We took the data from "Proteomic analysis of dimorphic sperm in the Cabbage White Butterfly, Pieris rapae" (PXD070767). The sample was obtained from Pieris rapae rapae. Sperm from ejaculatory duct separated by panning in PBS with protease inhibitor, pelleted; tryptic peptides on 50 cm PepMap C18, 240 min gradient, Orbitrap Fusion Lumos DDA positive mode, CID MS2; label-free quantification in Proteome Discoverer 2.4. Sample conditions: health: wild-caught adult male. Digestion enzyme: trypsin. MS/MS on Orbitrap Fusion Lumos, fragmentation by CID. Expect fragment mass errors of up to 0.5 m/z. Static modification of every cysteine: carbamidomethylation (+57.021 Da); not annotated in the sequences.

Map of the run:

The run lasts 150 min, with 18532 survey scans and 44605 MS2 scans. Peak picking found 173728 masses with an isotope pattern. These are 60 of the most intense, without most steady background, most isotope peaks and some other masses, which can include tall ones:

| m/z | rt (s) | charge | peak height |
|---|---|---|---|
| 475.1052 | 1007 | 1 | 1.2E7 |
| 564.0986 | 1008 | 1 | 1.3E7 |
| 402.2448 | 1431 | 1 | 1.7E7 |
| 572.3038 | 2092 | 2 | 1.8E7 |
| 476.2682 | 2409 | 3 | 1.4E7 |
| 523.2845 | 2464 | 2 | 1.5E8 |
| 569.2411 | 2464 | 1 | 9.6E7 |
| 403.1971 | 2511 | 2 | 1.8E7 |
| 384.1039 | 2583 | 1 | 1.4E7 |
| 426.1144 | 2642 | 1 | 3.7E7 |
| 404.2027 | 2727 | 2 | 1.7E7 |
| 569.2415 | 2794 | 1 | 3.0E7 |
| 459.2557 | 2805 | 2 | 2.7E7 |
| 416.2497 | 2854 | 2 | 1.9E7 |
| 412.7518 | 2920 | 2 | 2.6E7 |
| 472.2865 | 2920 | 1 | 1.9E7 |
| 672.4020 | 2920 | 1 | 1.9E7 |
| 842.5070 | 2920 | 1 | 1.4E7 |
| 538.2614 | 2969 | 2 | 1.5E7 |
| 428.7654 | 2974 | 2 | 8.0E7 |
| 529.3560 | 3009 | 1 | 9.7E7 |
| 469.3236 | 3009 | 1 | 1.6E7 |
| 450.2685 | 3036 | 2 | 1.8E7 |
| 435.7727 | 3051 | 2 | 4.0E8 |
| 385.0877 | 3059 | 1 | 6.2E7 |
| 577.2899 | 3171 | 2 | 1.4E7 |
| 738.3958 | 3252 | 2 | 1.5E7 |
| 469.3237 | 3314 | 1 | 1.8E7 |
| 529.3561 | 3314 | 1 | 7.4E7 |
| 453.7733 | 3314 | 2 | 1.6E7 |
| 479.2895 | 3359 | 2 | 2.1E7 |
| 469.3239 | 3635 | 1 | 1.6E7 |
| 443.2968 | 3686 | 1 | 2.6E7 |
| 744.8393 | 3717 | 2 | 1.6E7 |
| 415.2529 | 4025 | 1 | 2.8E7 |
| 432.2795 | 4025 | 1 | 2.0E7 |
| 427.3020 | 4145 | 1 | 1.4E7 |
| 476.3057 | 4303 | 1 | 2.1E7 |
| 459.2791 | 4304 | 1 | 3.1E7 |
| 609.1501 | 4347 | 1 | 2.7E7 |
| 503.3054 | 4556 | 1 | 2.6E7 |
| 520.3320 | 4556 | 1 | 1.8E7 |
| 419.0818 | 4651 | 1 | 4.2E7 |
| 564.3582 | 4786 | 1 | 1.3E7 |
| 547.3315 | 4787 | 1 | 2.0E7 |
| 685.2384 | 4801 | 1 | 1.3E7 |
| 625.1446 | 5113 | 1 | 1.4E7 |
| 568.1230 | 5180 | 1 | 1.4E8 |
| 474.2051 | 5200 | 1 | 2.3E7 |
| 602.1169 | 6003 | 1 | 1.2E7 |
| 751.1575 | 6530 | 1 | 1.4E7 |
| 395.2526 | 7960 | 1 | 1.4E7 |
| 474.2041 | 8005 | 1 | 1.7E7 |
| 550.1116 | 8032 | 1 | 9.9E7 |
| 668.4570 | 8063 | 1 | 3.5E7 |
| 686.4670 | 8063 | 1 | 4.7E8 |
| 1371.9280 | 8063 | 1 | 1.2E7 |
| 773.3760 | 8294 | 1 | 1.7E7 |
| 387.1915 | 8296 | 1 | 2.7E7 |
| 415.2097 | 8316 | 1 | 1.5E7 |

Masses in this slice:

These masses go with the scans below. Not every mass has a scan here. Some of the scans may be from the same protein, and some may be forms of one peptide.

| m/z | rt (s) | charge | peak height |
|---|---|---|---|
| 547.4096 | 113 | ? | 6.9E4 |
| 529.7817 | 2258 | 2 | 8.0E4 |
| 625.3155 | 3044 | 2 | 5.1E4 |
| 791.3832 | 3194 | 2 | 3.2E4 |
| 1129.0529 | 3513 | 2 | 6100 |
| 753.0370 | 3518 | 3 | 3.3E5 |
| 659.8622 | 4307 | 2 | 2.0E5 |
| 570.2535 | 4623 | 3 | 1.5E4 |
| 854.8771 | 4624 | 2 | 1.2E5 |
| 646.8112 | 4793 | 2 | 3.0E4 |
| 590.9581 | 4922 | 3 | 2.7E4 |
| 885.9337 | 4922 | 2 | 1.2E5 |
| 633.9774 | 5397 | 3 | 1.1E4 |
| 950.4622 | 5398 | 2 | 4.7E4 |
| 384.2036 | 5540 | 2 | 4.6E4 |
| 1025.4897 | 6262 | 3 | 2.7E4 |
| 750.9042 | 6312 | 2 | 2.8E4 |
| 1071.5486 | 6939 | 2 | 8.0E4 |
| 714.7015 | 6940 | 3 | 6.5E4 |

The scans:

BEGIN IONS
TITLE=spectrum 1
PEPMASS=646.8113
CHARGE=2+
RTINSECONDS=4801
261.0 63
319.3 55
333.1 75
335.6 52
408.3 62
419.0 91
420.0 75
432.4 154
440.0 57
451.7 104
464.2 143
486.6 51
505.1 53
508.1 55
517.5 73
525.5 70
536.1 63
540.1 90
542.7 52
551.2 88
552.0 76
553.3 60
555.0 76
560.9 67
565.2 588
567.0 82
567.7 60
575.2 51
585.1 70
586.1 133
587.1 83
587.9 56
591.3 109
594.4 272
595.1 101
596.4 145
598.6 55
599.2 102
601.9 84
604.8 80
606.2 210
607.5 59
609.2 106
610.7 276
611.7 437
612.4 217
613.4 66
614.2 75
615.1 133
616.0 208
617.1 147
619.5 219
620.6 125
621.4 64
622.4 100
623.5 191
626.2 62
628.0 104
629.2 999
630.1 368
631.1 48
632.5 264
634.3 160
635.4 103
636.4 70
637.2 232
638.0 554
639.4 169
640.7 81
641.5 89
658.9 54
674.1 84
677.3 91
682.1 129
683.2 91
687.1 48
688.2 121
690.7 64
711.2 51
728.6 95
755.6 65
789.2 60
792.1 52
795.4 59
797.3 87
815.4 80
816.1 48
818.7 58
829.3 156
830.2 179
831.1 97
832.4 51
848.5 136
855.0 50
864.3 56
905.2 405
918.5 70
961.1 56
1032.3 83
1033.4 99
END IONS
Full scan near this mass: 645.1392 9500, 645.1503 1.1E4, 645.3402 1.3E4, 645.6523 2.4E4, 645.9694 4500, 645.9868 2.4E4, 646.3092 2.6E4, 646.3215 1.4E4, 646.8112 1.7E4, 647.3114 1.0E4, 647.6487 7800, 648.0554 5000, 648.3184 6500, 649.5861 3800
Interpreted peaks:
y3 +GSR 319.3
y4 +I 432.4
y10^2 565.2
Proposed peptide: YPAMFSYIGSR as its M+1 isotope 35%; else YPAMFSYLGSR as its M+1 isotope 35%; else anything else 30%
The I/L forms fit the peaks equally well.
From: Peptidase S1 domain-containing protein (PIBRA_LOCUS4346, A0A9P0TE72, Pieris brassicae), if the peptide is right

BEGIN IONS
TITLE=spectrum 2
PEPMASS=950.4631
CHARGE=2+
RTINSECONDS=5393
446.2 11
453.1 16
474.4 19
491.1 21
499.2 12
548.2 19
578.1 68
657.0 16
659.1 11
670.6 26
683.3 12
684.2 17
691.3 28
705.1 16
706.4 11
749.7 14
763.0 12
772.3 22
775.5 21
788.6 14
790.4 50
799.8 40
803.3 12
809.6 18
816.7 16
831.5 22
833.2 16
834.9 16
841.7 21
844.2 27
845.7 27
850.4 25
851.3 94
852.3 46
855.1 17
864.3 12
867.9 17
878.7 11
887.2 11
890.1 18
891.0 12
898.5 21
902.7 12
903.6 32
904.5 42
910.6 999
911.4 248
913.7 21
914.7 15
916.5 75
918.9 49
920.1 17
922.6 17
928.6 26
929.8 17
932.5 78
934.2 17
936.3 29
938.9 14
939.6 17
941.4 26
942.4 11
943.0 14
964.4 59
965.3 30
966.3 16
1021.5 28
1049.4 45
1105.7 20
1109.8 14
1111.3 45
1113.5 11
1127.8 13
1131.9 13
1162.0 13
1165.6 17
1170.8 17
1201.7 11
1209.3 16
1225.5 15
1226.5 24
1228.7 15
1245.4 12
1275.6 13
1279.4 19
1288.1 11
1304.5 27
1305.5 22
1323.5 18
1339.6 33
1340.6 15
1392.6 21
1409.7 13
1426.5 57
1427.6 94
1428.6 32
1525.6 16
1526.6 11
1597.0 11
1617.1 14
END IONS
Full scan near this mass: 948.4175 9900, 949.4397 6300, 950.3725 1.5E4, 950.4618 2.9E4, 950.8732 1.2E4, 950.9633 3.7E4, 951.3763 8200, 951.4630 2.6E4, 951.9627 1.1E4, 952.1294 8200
Interpreted peaks:
y4 491.1
y5 +S 578.1
y6 +L 691.3
y7 +C 851.3
y8 +I 964.4
y9 +F 1111.3
y11 +NN 1339.6
y12 +S 1426.5
b9 936.3
b10 +I 1049.4
b8-NH3 772.3
b12-H2O 1304.5
b13-NH3 1392.6
a10 1021.5
parent-H2O^2 941.4
y7 M+1 852.3
y8 M+1 965.3
y11 M+1 1340.6
Proposed peptide: FGVAVSNNFICLSQMGR 99%
From: Peptidase S1 domain-containing protein (PIBRA_LOCUS4346, A0A9P0TE72, Pieris brassicae)

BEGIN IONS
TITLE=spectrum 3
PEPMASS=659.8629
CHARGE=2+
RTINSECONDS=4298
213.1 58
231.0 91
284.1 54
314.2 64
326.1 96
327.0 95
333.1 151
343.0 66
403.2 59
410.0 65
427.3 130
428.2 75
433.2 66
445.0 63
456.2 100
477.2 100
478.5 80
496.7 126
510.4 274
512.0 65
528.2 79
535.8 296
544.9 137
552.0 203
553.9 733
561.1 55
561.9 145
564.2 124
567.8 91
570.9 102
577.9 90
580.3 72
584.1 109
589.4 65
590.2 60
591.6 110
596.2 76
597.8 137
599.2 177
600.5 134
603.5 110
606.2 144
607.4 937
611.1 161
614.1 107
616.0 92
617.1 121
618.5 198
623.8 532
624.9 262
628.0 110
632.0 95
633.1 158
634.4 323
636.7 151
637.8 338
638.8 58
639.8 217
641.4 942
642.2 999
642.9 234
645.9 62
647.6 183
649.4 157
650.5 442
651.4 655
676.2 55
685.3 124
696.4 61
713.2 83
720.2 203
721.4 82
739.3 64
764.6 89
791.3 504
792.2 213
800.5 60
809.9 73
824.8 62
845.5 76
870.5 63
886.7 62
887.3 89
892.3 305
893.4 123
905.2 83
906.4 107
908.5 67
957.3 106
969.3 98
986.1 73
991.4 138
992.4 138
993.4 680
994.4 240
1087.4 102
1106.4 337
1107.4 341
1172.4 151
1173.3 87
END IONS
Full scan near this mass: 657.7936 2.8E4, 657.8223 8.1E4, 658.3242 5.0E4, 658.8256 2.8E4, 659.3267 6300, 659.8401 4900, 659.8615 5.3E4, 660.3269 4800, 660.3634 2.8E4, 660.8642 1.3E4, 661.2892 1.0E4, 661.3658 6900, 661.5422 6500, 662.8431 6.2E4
Interpreted peaks:
y2 +WK 333.1
y4 +CI 606.2
y5 +N 720.2
y6 +A 791.3
y7 +T 892.3
y8 +T 993.4
y9 +I 1106.4
y9^2 553.9
b2 +IV 213.1
b3 +I 326.1
b5 +TT 528.2
b6 +A 599.2
b7 +N 713.2
b10 +CIW 1172.4
b7-NH3 696.4
a7 685.3
parent-H2O^2 650.5
y6 M+1 792.2
y7 M+1 893.4
y8 M+1 994.4
b10 M+1 1173.3
Proposed peptide: IVITTANCIWK 50%; else LVITTANCIWK 50%
The I/L forms fit the peaks equally well.
From: Peptidase S1 domain-containing protein (PIBRA_LOCUS4346, A0A9P0TE72, Pieris brassicae)

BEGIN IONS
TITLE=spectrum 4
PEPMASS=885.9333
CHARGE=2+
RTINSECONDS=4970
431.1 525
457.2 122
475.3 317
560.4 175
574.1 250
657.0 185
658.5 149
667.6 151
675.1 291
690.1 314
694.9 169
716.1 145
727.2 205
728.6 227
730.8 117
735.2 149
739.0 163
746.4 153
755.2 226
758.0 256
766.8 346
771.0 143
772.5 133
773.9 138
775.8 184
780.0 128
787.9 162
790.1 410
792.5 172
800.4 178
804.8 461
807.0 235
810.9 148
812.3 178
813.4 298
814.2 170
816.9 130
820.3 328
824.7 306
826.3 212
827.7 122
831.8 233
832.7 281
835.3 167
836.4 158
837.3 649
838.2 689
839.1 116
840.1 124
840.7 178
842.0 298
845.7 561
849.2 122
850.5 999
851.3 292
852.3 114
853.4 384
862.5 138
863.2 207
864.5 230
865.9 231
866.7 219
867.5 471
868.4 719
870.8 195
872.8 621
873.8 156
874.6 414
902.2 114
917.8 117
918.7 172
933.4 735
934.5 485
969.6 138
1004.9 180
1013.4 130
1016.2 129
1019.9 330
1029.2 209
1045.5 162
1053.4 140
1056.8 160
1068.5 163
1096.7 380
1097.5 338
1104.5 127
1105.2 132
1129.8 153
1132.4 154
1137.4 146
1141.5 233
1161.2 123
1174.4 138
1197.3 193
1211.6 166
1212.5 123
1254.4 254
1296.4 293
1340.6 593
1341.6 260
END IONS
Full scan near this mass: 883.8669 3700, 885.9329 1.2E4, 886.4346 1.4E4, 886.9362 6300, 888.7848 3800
Interpreted peaks:
y4 475.3
y5 +V 574.1
y8 +PYV 933.4
y9 +Y 1096.7
y10 +D 1211.6
y11 +E 1340.6
b4 431.1
b5 +E 560.4
b6 +D 675.1
b7 +Y 838.2
b10 +PYV 1197.3
b11 +V 1296.4
y4-H2O 457.2
b7 M+1 839.1
y8 M+1 934.5
y10 M+1 1212.5
y11 M+1 1341.6
Proposed peptide: DAMIEDYPYVVSIQK 99%
From: Peptidase S1 domain-containing protein (PIBRA_LOCUS4346, A0A9P0TE72, Pieris brassicae)

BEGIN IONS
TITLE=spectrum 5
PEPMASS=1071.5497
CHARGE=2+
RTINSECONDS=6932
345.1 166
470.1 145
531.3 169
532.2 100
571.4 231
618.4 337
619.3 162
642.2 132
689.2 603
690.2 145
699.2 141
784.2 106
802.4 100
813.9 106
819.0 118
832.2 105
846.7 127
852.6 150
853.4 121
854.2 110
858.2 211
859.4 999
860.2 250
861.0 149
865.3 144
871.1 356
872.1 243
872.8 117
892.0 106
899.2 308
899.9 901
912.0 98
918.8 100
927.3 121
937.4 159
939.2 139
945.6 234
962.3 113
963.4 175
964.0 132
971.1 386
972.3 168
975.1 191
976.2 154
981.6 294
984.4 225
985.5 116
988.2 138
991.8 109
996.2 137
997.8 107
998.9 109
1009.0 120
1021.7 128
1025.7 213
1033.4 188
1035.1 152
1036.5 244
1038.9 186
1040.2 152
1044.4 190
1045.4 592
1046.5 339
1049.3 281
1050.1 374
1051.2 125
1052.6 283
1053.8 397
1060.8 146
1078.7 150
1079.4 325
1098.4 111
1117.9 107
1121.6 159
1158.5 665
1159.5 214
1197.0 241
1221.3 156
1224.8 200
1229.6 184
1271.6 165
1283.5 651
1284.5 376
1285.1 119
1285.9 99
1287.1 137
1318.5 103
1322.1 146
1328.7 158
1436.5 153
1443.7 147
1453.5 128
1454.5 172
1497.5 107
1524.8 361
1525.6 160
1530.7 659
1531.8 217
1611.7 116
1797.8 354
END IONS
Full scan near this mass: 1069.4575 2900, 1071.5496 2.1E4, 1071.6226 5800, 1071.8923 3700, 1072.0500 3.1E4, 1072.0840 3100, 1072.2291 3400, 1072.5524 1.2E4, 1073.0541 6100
Interpreted peaks:
y4 531.3
y5 +S 618.4
y6 +A 689.2
y7 +L 802.4
y8 +G 859.4
y9 +W 1045.4
y10 +L 1158.5
y11 +I 1271.6
y12 +G 1328.7
y13 +D 1443.7
y14 +S 1530.7
y17 +PAV 1797.8
y17^2 899.9
y19^2 +GA 963.4
b8 699.2
b10 +DG 871.1
b11 +I 984.4
b13 +LW 1283.5
b15 +GL 1453.5
b16 +A 1524.8
b17 +S 1611.7
b12-H2O 1079.4
y3 or b4 345.1
y5 M+1 619.3
y6 M+1 690.2
y8 M+1 860.2
b10 M+1 872.1
b11 M+1 985.5
y9 M+1 1046.5
y10 M+1 1159.5
b13 M+1 1284.5
b16 M+1 1525.6
y14 M+1 1531.8
Proposed peptide: DTGAPAVSDGILWGLASWGLR 99%
From: Peptidase S1 domain-containing protein (PIBRA_LOCUS4346, A0A9P0TE72, Pieris brassicae)

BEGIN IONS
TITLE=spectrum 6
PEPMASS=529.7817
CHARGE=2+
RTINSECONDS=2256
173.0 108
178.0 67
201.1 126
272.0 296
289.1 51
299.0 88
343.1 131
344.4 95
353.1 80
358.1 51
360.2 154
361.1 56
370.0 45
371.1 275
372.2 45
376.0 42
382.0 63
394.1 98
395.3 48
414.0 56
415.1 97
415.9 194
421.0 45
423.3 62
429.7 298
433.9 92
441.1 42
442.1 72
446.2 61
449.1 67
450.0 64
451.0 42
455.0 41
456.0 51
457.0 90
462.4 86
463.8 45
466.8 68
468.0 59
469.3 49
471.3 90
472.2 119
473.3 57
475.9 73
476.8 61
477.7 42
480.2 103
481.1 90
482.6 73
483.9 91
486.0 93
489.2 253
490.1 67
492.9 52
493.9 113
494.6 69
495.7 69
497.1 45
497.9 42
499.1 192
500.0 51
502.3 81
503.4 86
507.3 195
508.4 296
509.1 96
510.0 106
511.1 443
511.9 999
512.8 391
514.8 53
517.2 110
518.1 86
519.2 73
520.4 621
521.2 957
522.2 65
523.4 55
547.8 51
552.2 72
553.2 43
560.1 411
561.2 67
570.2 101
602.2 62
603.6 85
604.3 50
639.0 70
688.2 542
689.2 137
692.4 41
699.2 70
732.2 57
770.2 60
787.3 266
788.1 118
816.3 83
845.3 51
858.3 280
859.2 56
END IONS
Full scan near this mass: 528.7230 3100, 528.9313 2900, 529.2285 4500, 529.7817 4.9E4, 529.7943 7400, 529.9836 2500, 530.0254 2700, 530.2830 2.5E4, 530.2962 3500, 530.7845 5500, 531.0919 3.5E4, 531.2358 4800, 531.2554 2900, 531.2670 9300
Interpreted peaks:
y2 +NR 289.1
y3 +A 360.2
y4 +E 489.2
y5 +A 560.1
y6 +Q 688.2
y7 +V 787.3
y7^2 394.1
y8 +A 858.3
y8^2 429.7
b2 +SL 201.1
b4 +AV 371.1
b6 +QA 570.2
b7 +E 699.2
b4-H2O 353.1
b6-H2O 552.2
a2 173.0
b3 or y2-NH3 272.0
y3-NH3 or a4 343.1
parent-H2O^2 521.2
b4 M+1 372.2
y4 M+1 490.1
y5 M+1 561.2
y6 M+1 689.2
y7 M+1 788.1
y8 M+1 859.2
Proposed peptide: SLAVQAEANR 99%
From: MICOS complex subunit MIC60 (PIBRA_LOCUS12772, A0A9P0TT87, Pieris brassicae)

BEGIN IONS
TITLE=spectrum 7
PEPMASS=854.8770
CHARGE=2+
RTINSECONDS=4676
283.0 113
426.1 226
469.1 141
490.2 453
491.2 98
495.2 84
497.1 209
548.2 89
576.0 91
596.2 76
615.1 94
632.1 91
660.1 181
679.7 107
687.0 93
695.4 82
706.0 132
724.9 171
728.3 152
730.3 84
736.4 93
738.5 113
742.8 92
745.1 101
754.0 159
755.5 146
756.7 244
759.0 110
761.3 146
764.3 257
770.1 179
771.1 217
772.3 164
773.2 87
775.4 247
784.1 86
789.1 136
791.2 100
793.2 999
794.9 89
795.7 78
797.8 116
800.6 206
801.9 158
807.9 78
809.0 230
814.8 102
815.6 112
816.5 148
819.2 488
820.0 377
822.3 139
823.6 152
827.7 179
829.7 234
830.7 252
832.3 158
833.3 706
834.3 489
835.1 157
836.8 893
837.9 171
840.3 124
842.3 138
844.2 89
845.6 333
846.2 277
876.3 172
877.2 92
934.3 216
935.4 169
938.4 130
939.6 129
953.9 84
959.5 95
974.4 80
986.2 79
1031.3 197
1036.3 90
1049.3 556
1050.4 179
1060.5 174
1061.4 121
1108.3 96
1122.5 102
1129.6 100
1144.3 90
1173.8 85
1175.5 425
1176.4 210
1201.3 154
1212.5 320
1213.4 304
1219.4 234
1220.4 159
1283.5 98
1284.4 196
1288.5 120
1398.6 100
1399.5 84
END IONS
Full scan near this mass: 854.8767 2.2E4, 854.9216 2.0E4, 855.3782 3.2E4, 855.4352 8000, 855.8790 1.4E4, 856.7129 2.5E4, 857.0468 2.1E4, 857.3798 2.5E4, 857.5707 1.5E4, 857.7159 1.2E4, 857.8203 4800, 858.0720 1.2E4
Interpreted peaks:
y4 490.2
y6 +FV 736.4
y7 +P 833.3
y8 +T 934.3
y9 +D 1049.3
y10 +Y 1212.5
y11 +A 1283.5
y12 +D 1398.6
b3 +YFD 426.1
b4 +A 497.1
b5 +Y 660.1
b7 +DT 876.3
b10 +PFV 1219.4
a2 283.0
a4 469.1
a5 632.1
parent-H2O^2 845.6
y4 M+1 491.2
y7 M+1 834.3
b7 M+1 877.2
y9 M+1 1050.4
y10 M+1 1213.4
b10 M+1 1220.4
y12 M+1 1399.5
Proposed peptide: YFDAYDTPFVGEER 99%
From: Uncharacterized protein (PIBRA_LOCUS2406, A0A9P0X5L7, Pieris brassicae)

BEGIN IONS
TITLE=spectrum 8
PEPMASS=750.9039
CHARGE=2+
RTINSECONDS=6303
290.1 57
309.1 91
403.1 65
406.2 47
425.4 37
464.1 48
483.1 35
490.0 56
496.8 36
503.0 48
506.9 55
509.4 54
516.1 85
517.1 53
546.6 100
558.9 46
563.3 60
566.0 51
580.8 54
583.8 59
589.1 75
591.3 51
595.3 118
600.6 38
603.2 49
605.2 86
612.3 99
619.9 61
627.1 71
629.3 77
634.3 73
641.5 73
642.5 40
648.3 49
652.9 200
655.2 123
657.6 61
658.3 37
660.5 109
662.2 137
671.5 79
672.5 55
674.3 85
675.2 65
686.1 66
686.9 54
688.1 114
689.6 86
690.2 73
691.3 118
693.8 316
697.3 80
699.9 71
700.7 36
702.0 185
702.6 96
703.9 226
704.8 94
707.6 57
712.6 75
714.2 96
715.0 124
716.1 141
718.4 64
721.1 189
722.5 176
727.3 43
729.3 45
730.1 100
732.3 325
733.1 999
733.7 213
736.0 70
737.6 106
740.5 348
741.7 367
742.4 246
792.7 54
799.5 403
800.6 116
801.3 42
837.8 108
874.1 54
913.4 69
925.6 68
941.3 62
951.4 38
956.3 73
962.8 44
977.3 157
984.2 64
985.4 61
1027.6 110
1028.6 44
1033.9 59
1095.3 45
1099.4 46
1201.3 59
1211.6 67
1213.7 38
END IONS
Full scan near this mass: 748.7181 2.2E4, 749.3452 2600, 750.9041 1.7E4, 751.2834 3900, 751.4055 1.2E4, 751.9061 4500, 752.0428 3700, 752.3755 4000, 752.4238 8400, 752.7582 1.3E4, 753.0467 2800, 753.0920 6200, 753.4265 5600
Interpreted peaks:
y2 +DR 290.1
y3 +L 403.1
y4 +L 516.1
y5 +L 629.3
y7 +GL 799.5
y9 +DI 1027.6
y12^2 +PDF 693.8
b5 589.1
b11 1211.6
y5-NH3 612.3
b3-H2O 309.1
a6 674.3
parent-H2O^2 741.7
y7 M+1 800.6
y9 M+1 1028.6
Proposed peptide: NPDFDIGLLLLDR 99%
From: Peptidase S1 domain-containing protein (PIBRA_LOCUS4346, A0A9P0TE72, Pieris brassicae)

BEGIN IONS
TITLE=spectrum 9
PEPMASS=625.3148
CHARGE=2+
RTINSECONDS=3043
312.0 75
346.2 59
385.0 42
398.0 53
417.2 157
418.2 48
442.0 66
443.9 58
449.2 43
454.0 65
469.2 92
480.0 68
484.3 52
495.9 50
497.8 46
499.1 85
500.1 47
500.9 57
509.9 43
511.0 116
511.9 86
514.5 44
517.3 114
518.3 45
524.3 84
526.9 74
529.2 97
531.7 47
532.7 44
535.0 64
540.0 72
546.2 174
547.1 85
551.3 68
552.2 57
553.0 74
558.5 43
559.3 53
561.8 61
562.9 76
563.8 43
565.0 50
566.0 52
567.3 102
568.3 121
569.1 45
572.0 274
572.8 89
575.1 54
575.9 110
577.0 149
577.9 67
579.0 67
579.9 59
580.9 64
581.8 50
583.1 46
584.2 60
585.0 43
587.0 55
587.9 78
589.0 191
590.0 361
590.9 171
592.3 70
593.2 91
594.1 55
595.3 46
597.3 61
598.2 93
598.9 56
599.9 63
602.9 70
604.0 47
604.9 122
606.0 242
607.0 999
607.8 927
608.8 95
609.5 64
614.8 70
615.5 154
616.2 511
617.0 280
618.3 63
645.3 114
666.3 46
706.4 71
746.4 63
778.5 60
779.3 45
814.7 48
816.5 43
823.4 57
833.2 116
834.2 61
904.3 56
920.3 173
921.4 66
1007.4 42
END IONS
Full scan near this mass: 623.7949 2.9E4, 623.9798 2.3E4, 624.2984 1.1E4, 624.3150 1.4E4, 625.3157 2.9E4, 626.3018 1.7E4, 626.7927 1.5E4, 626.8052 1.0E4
Interpreted peaks:
y3 +AQK 346.2
y5 +EA 546.2
y6 +V 645.3
y9 +SST 920.3
y10^2 +L 517.3
b9 904.3
y5-NH3 529.2
b3-H2O 312.0
y4 or b4 417.2
b8 or y8 833.2
parent-H2O^2 616.2
y5 M+1 547.1
y9 M+1 921.4
Proposed peptide: DTLSSTVEAAQK 99%
From: Perilipin-4-like (PMACD_LOCUS14034, A0A821X552, Pieris macdunnoughi)

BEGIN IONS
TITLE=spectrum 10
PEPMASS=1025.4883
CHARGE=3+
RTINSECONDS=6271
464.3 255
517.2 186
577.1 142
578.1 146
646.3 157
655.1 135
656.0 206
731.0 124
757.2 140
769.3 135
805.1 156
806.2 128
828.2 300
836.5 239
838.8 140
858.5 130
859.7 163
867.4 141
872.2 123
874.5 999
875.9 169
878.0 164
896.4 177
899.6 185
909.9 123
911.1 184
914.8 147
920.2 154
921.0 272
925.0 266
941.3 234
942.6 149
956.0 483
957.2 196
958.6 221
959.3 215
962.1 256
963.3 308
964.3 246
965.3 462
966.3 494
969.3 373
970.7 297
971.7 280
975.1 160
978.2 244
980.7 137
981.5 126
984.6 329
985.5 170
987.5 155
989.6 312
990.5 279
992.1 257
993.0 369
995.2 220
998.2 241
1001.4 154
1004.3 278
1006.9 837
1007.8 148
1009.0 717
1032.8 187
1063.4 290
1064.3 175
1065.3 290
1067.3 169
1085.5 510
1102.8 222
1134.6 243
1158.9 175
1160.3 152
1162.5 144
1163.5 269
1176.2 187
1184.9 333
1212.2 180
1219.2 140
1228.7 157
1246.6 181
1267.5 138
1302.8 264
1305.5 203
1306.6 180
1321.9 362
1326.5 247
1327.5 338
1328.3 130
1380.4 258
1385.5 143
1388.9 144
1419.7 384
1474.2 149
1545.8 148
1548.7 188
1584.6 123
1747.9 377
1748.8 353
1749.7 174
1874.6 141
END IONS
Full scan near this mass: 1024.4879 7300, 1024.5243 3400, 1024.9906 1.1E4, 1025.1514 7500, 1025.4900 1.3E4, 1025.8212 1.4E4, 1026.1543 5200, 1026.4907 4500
Interpreted peaks:
y10 1162.5
y15 1747.9
y15^2 874.5
y16^2 +Y 956.0
y21^2 1219.2
b11 1163.5
b12 +Y 1326.5
b18^2 992.1
b20^2 +WV 1134.6
b21^2 +T 1184.9
b22^2 +S 1228.7
b23^2 +W 1321.9
b25^2 +GA 1385.5
b21-H2O^2 1176.2
y15 M+1 1748.8
Proposed peptide: THAVDLPNIAMYPPFEDAWVTSWGAER as its M+1 isotope 50%; else anything else 50%
From: a variant or close relative of Peptidase S1 domain-containing protein (PIBRA_LOCUS4346, A0A9P0TE72, Pieris brassicae), if the peptide is right

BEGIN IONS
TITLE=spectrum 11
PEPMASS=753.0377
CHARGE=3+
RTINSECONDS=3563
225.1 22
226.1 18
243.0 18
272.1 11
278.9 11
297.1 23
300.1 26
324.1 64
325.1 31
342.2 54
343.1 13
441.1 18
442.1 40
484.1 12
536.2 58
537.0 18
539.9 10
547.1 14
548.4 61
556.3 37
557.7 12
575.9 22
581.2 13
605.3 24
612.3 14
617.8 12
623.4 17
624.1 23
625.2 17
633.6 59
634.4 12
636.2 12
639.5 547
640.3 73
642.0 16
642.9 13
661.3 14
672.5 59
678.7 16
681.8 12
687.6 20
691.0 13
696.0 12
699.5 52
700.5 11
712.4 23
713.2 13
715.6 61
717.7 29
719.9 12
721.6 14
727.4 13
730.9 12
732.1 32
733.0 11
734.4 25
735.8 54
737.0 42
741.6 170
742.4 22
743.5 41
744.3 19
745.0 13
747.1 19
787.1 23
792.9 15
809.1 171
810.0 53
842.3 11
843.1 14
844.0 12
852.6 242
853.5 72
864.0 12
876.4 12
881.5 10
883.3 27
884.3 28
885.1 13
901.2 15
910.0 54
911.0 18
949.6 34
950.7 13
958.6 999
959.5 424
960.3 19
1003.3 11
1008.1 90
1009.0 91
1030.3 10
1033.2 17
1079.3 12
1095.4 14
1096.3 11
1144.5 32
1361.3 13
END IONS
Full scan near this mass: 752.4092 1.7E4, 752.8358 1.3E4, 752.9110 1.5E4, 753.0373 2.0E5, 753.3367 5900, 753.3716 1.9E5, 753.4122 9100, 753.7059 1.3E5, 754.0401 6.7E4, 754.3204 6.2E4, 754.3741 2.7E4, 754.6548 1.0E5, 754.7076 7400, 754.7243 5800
Interpreted peaks:
y5 556.3
y10^2 548.4
y11^2 +N 605.3
y14^2 +PYF 809.1
y15^2 +S 852.6
y16^2 +D 910.0
y17^2 +P 958.6
y17^3 639.5
y18^2 +V 1008.1
y18^3 672.5
b3 +QNV 342.2
y17-H2O^2 949.6
b2-H2O 225.1
b5-H2O 536.2
b8-NH3 884.3
b10-H2O 1144.5
b13-H2O^2 735.8
b5-H2O M+1 537.0
b8-NH3 M+1 885.1
Proposed peptide: QNVPDSPYFNPDNNVGVKPR 99%
From: Peptidase S1 domain-containing protein (PIBRA_LOCUS4346, A0A9P0TE72, Pieris brassicae)

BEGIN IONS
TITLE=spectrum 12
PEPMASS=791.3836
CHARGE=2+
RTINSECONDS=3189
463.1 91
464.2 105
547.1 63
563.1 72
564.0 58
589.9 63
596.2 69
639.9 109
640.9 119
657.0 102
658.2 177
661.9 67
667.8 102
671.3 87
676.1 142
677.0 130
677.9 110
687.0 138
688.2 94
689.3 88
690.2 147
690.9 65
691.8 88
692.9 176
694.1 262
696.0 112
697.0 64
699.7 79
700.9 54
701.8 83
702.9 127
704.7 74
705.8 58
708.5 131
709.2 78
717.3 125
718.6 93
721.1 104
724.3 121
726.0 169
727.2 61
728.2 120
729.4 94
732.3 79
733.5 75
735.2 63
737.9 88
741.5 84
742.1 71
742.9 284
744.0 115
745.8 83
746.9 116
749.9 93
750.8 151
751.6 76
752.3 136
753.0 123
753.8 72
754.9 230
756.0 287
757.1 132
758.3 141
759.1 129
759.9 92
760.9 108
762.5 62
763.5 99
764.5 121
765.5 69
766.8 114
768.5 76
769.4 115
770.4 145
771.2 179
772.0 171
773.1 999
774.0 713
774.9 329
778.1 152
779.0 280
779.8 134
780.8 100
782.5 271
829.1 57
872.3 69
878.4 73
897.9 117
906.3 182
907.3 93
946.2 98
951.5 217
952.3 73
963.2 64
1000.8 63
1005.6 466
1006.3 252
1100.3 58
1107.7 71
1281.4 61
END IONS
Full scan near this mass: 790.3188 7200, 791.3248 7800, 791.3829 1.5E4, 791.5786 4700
Interpreted peaks:
y4 464.2
y5 +V 563.1
y7 +NT 778.1
y8 +Q 906.3
y9 +V 1005.6
y12^2 +SST 640.9
b7 676.1
b7-H2O 658.2
b11-H2O 1100.3
parent-H2O^2 782.5
y8 M+1 907.3
Proposed peptide: DSVSSTVQNTVDTTK 90%
From: Perilipin-4-like (PMACD_LOCUS14034, A0A821X552, Pieris macdunnoughi)

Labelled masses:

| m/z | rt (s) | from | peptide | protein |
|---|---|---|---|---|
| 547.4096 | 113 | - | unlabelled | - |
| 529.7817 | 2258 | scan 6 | SLAVQAEANR | MICOS complex subunit MIC60 (A0A9P0TT87) |
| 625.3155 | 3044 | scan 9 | DTLSSTVEAAQK | Perilipin-4-like (A0A821X552) |
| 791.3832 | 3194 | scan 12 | DSVSSTVQNTVDTTK | Perilipin-4-like (A0A821X552) |
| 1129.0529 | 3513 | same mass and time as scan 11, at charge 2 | QNVPDSPYFNPDNNVGVKPR | Peptidase S1 domain-containing protein (A0A9P0TE72) |
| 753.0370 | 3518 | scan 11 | QNVPDSPYFNPDNNVGVKPR | Peptidase S1 domain-containing protein (A0A9P0TE72) |
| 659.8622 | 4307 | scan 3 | IVITTANCIWK (I or L uncertain) | Peptidase S1 domain-containing protein (A0A9P0TE72) |
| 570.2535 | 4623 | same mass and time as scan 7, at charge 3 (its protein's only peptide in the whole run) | YFDAYDTPFVGEER | Uncharacterized protein (A0A9P0X5L7) (rests on one peptide) |
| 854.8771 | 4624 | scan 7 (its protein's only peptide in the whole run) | YFDAYDTPFVGEER | Uncharacterized protein (A0A9P0X5L7) (rests on one peptide) |
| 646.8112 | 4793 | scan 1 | YPAMFSYIGSR as its M+1 isotope (only a guess) | Peptidase S1 domain-containing protein (A0A9P0TE72), if the peptide is right |
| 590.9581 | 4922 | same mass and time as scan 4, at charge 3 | DAMIEDYPYVVSIQK | Peptidase S1 domain-containing protein (A0A9P0TE72) |
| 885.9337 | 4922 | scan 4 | DAMIEDYPYVVSIQK | Peptidase S1 domain-containing protein (A0A9P0TE72) |
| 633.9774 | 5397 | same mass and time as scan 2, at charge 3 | FGVAVSNNFICLSQMGR | Peptidase S1 domain-containing protein (A0A9P0TE72) |
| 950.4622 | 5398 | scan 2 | FGVAVSNNFICLSQMGR | Peptidase S1 domain-containing protein (A0A9P0TE72) |
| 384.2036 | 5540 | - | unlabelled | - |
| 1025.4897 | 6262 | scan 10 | THAVDLPNIAMYPPFEDAWVTSWGAER as its M+1 isotope (only a guess) | a variant or close relative of Peptidase S1 domain-containing protein (A0A9P0TE72), if the peptide is right |
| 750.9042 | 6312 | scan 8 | NPDFDIGLLLLDR | Peptidase S1 domain-containing protein (A0A9P0TE72) |
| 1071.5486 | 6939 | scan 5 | DTGAPAVSDGILWGLASWGLR | Peptidase S1 domain-containing protein (A0A9P0TE72) |
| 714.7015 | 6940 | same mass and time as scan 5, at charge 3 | DTGAPAVSDGILWGLASWGLR | Peptidase S1 domain-containing protein (A0A9P0TE72) |

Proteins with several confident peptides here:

- Scans 2, 3, 4, 5, 8 and 11: 6 peptides of Peptidase S1 domain-containing protein (PIBRA_LOCUS4346, A0A9P0TE72, Pieris brassicae). These scans cover residues 74-93, 222-236, 251-261, 300-312, 378-394 and 401-421 of its 483 residues. Scans 1 and 10 may belong here too.
- Scans 9 and 12: 2 peptides of Perilipin-4-like (PMACD_LOCUS14034, A0A821X552, Pieris macdunnoughi). These scans cover residues 255-266 and 634-648 of its 808 residues.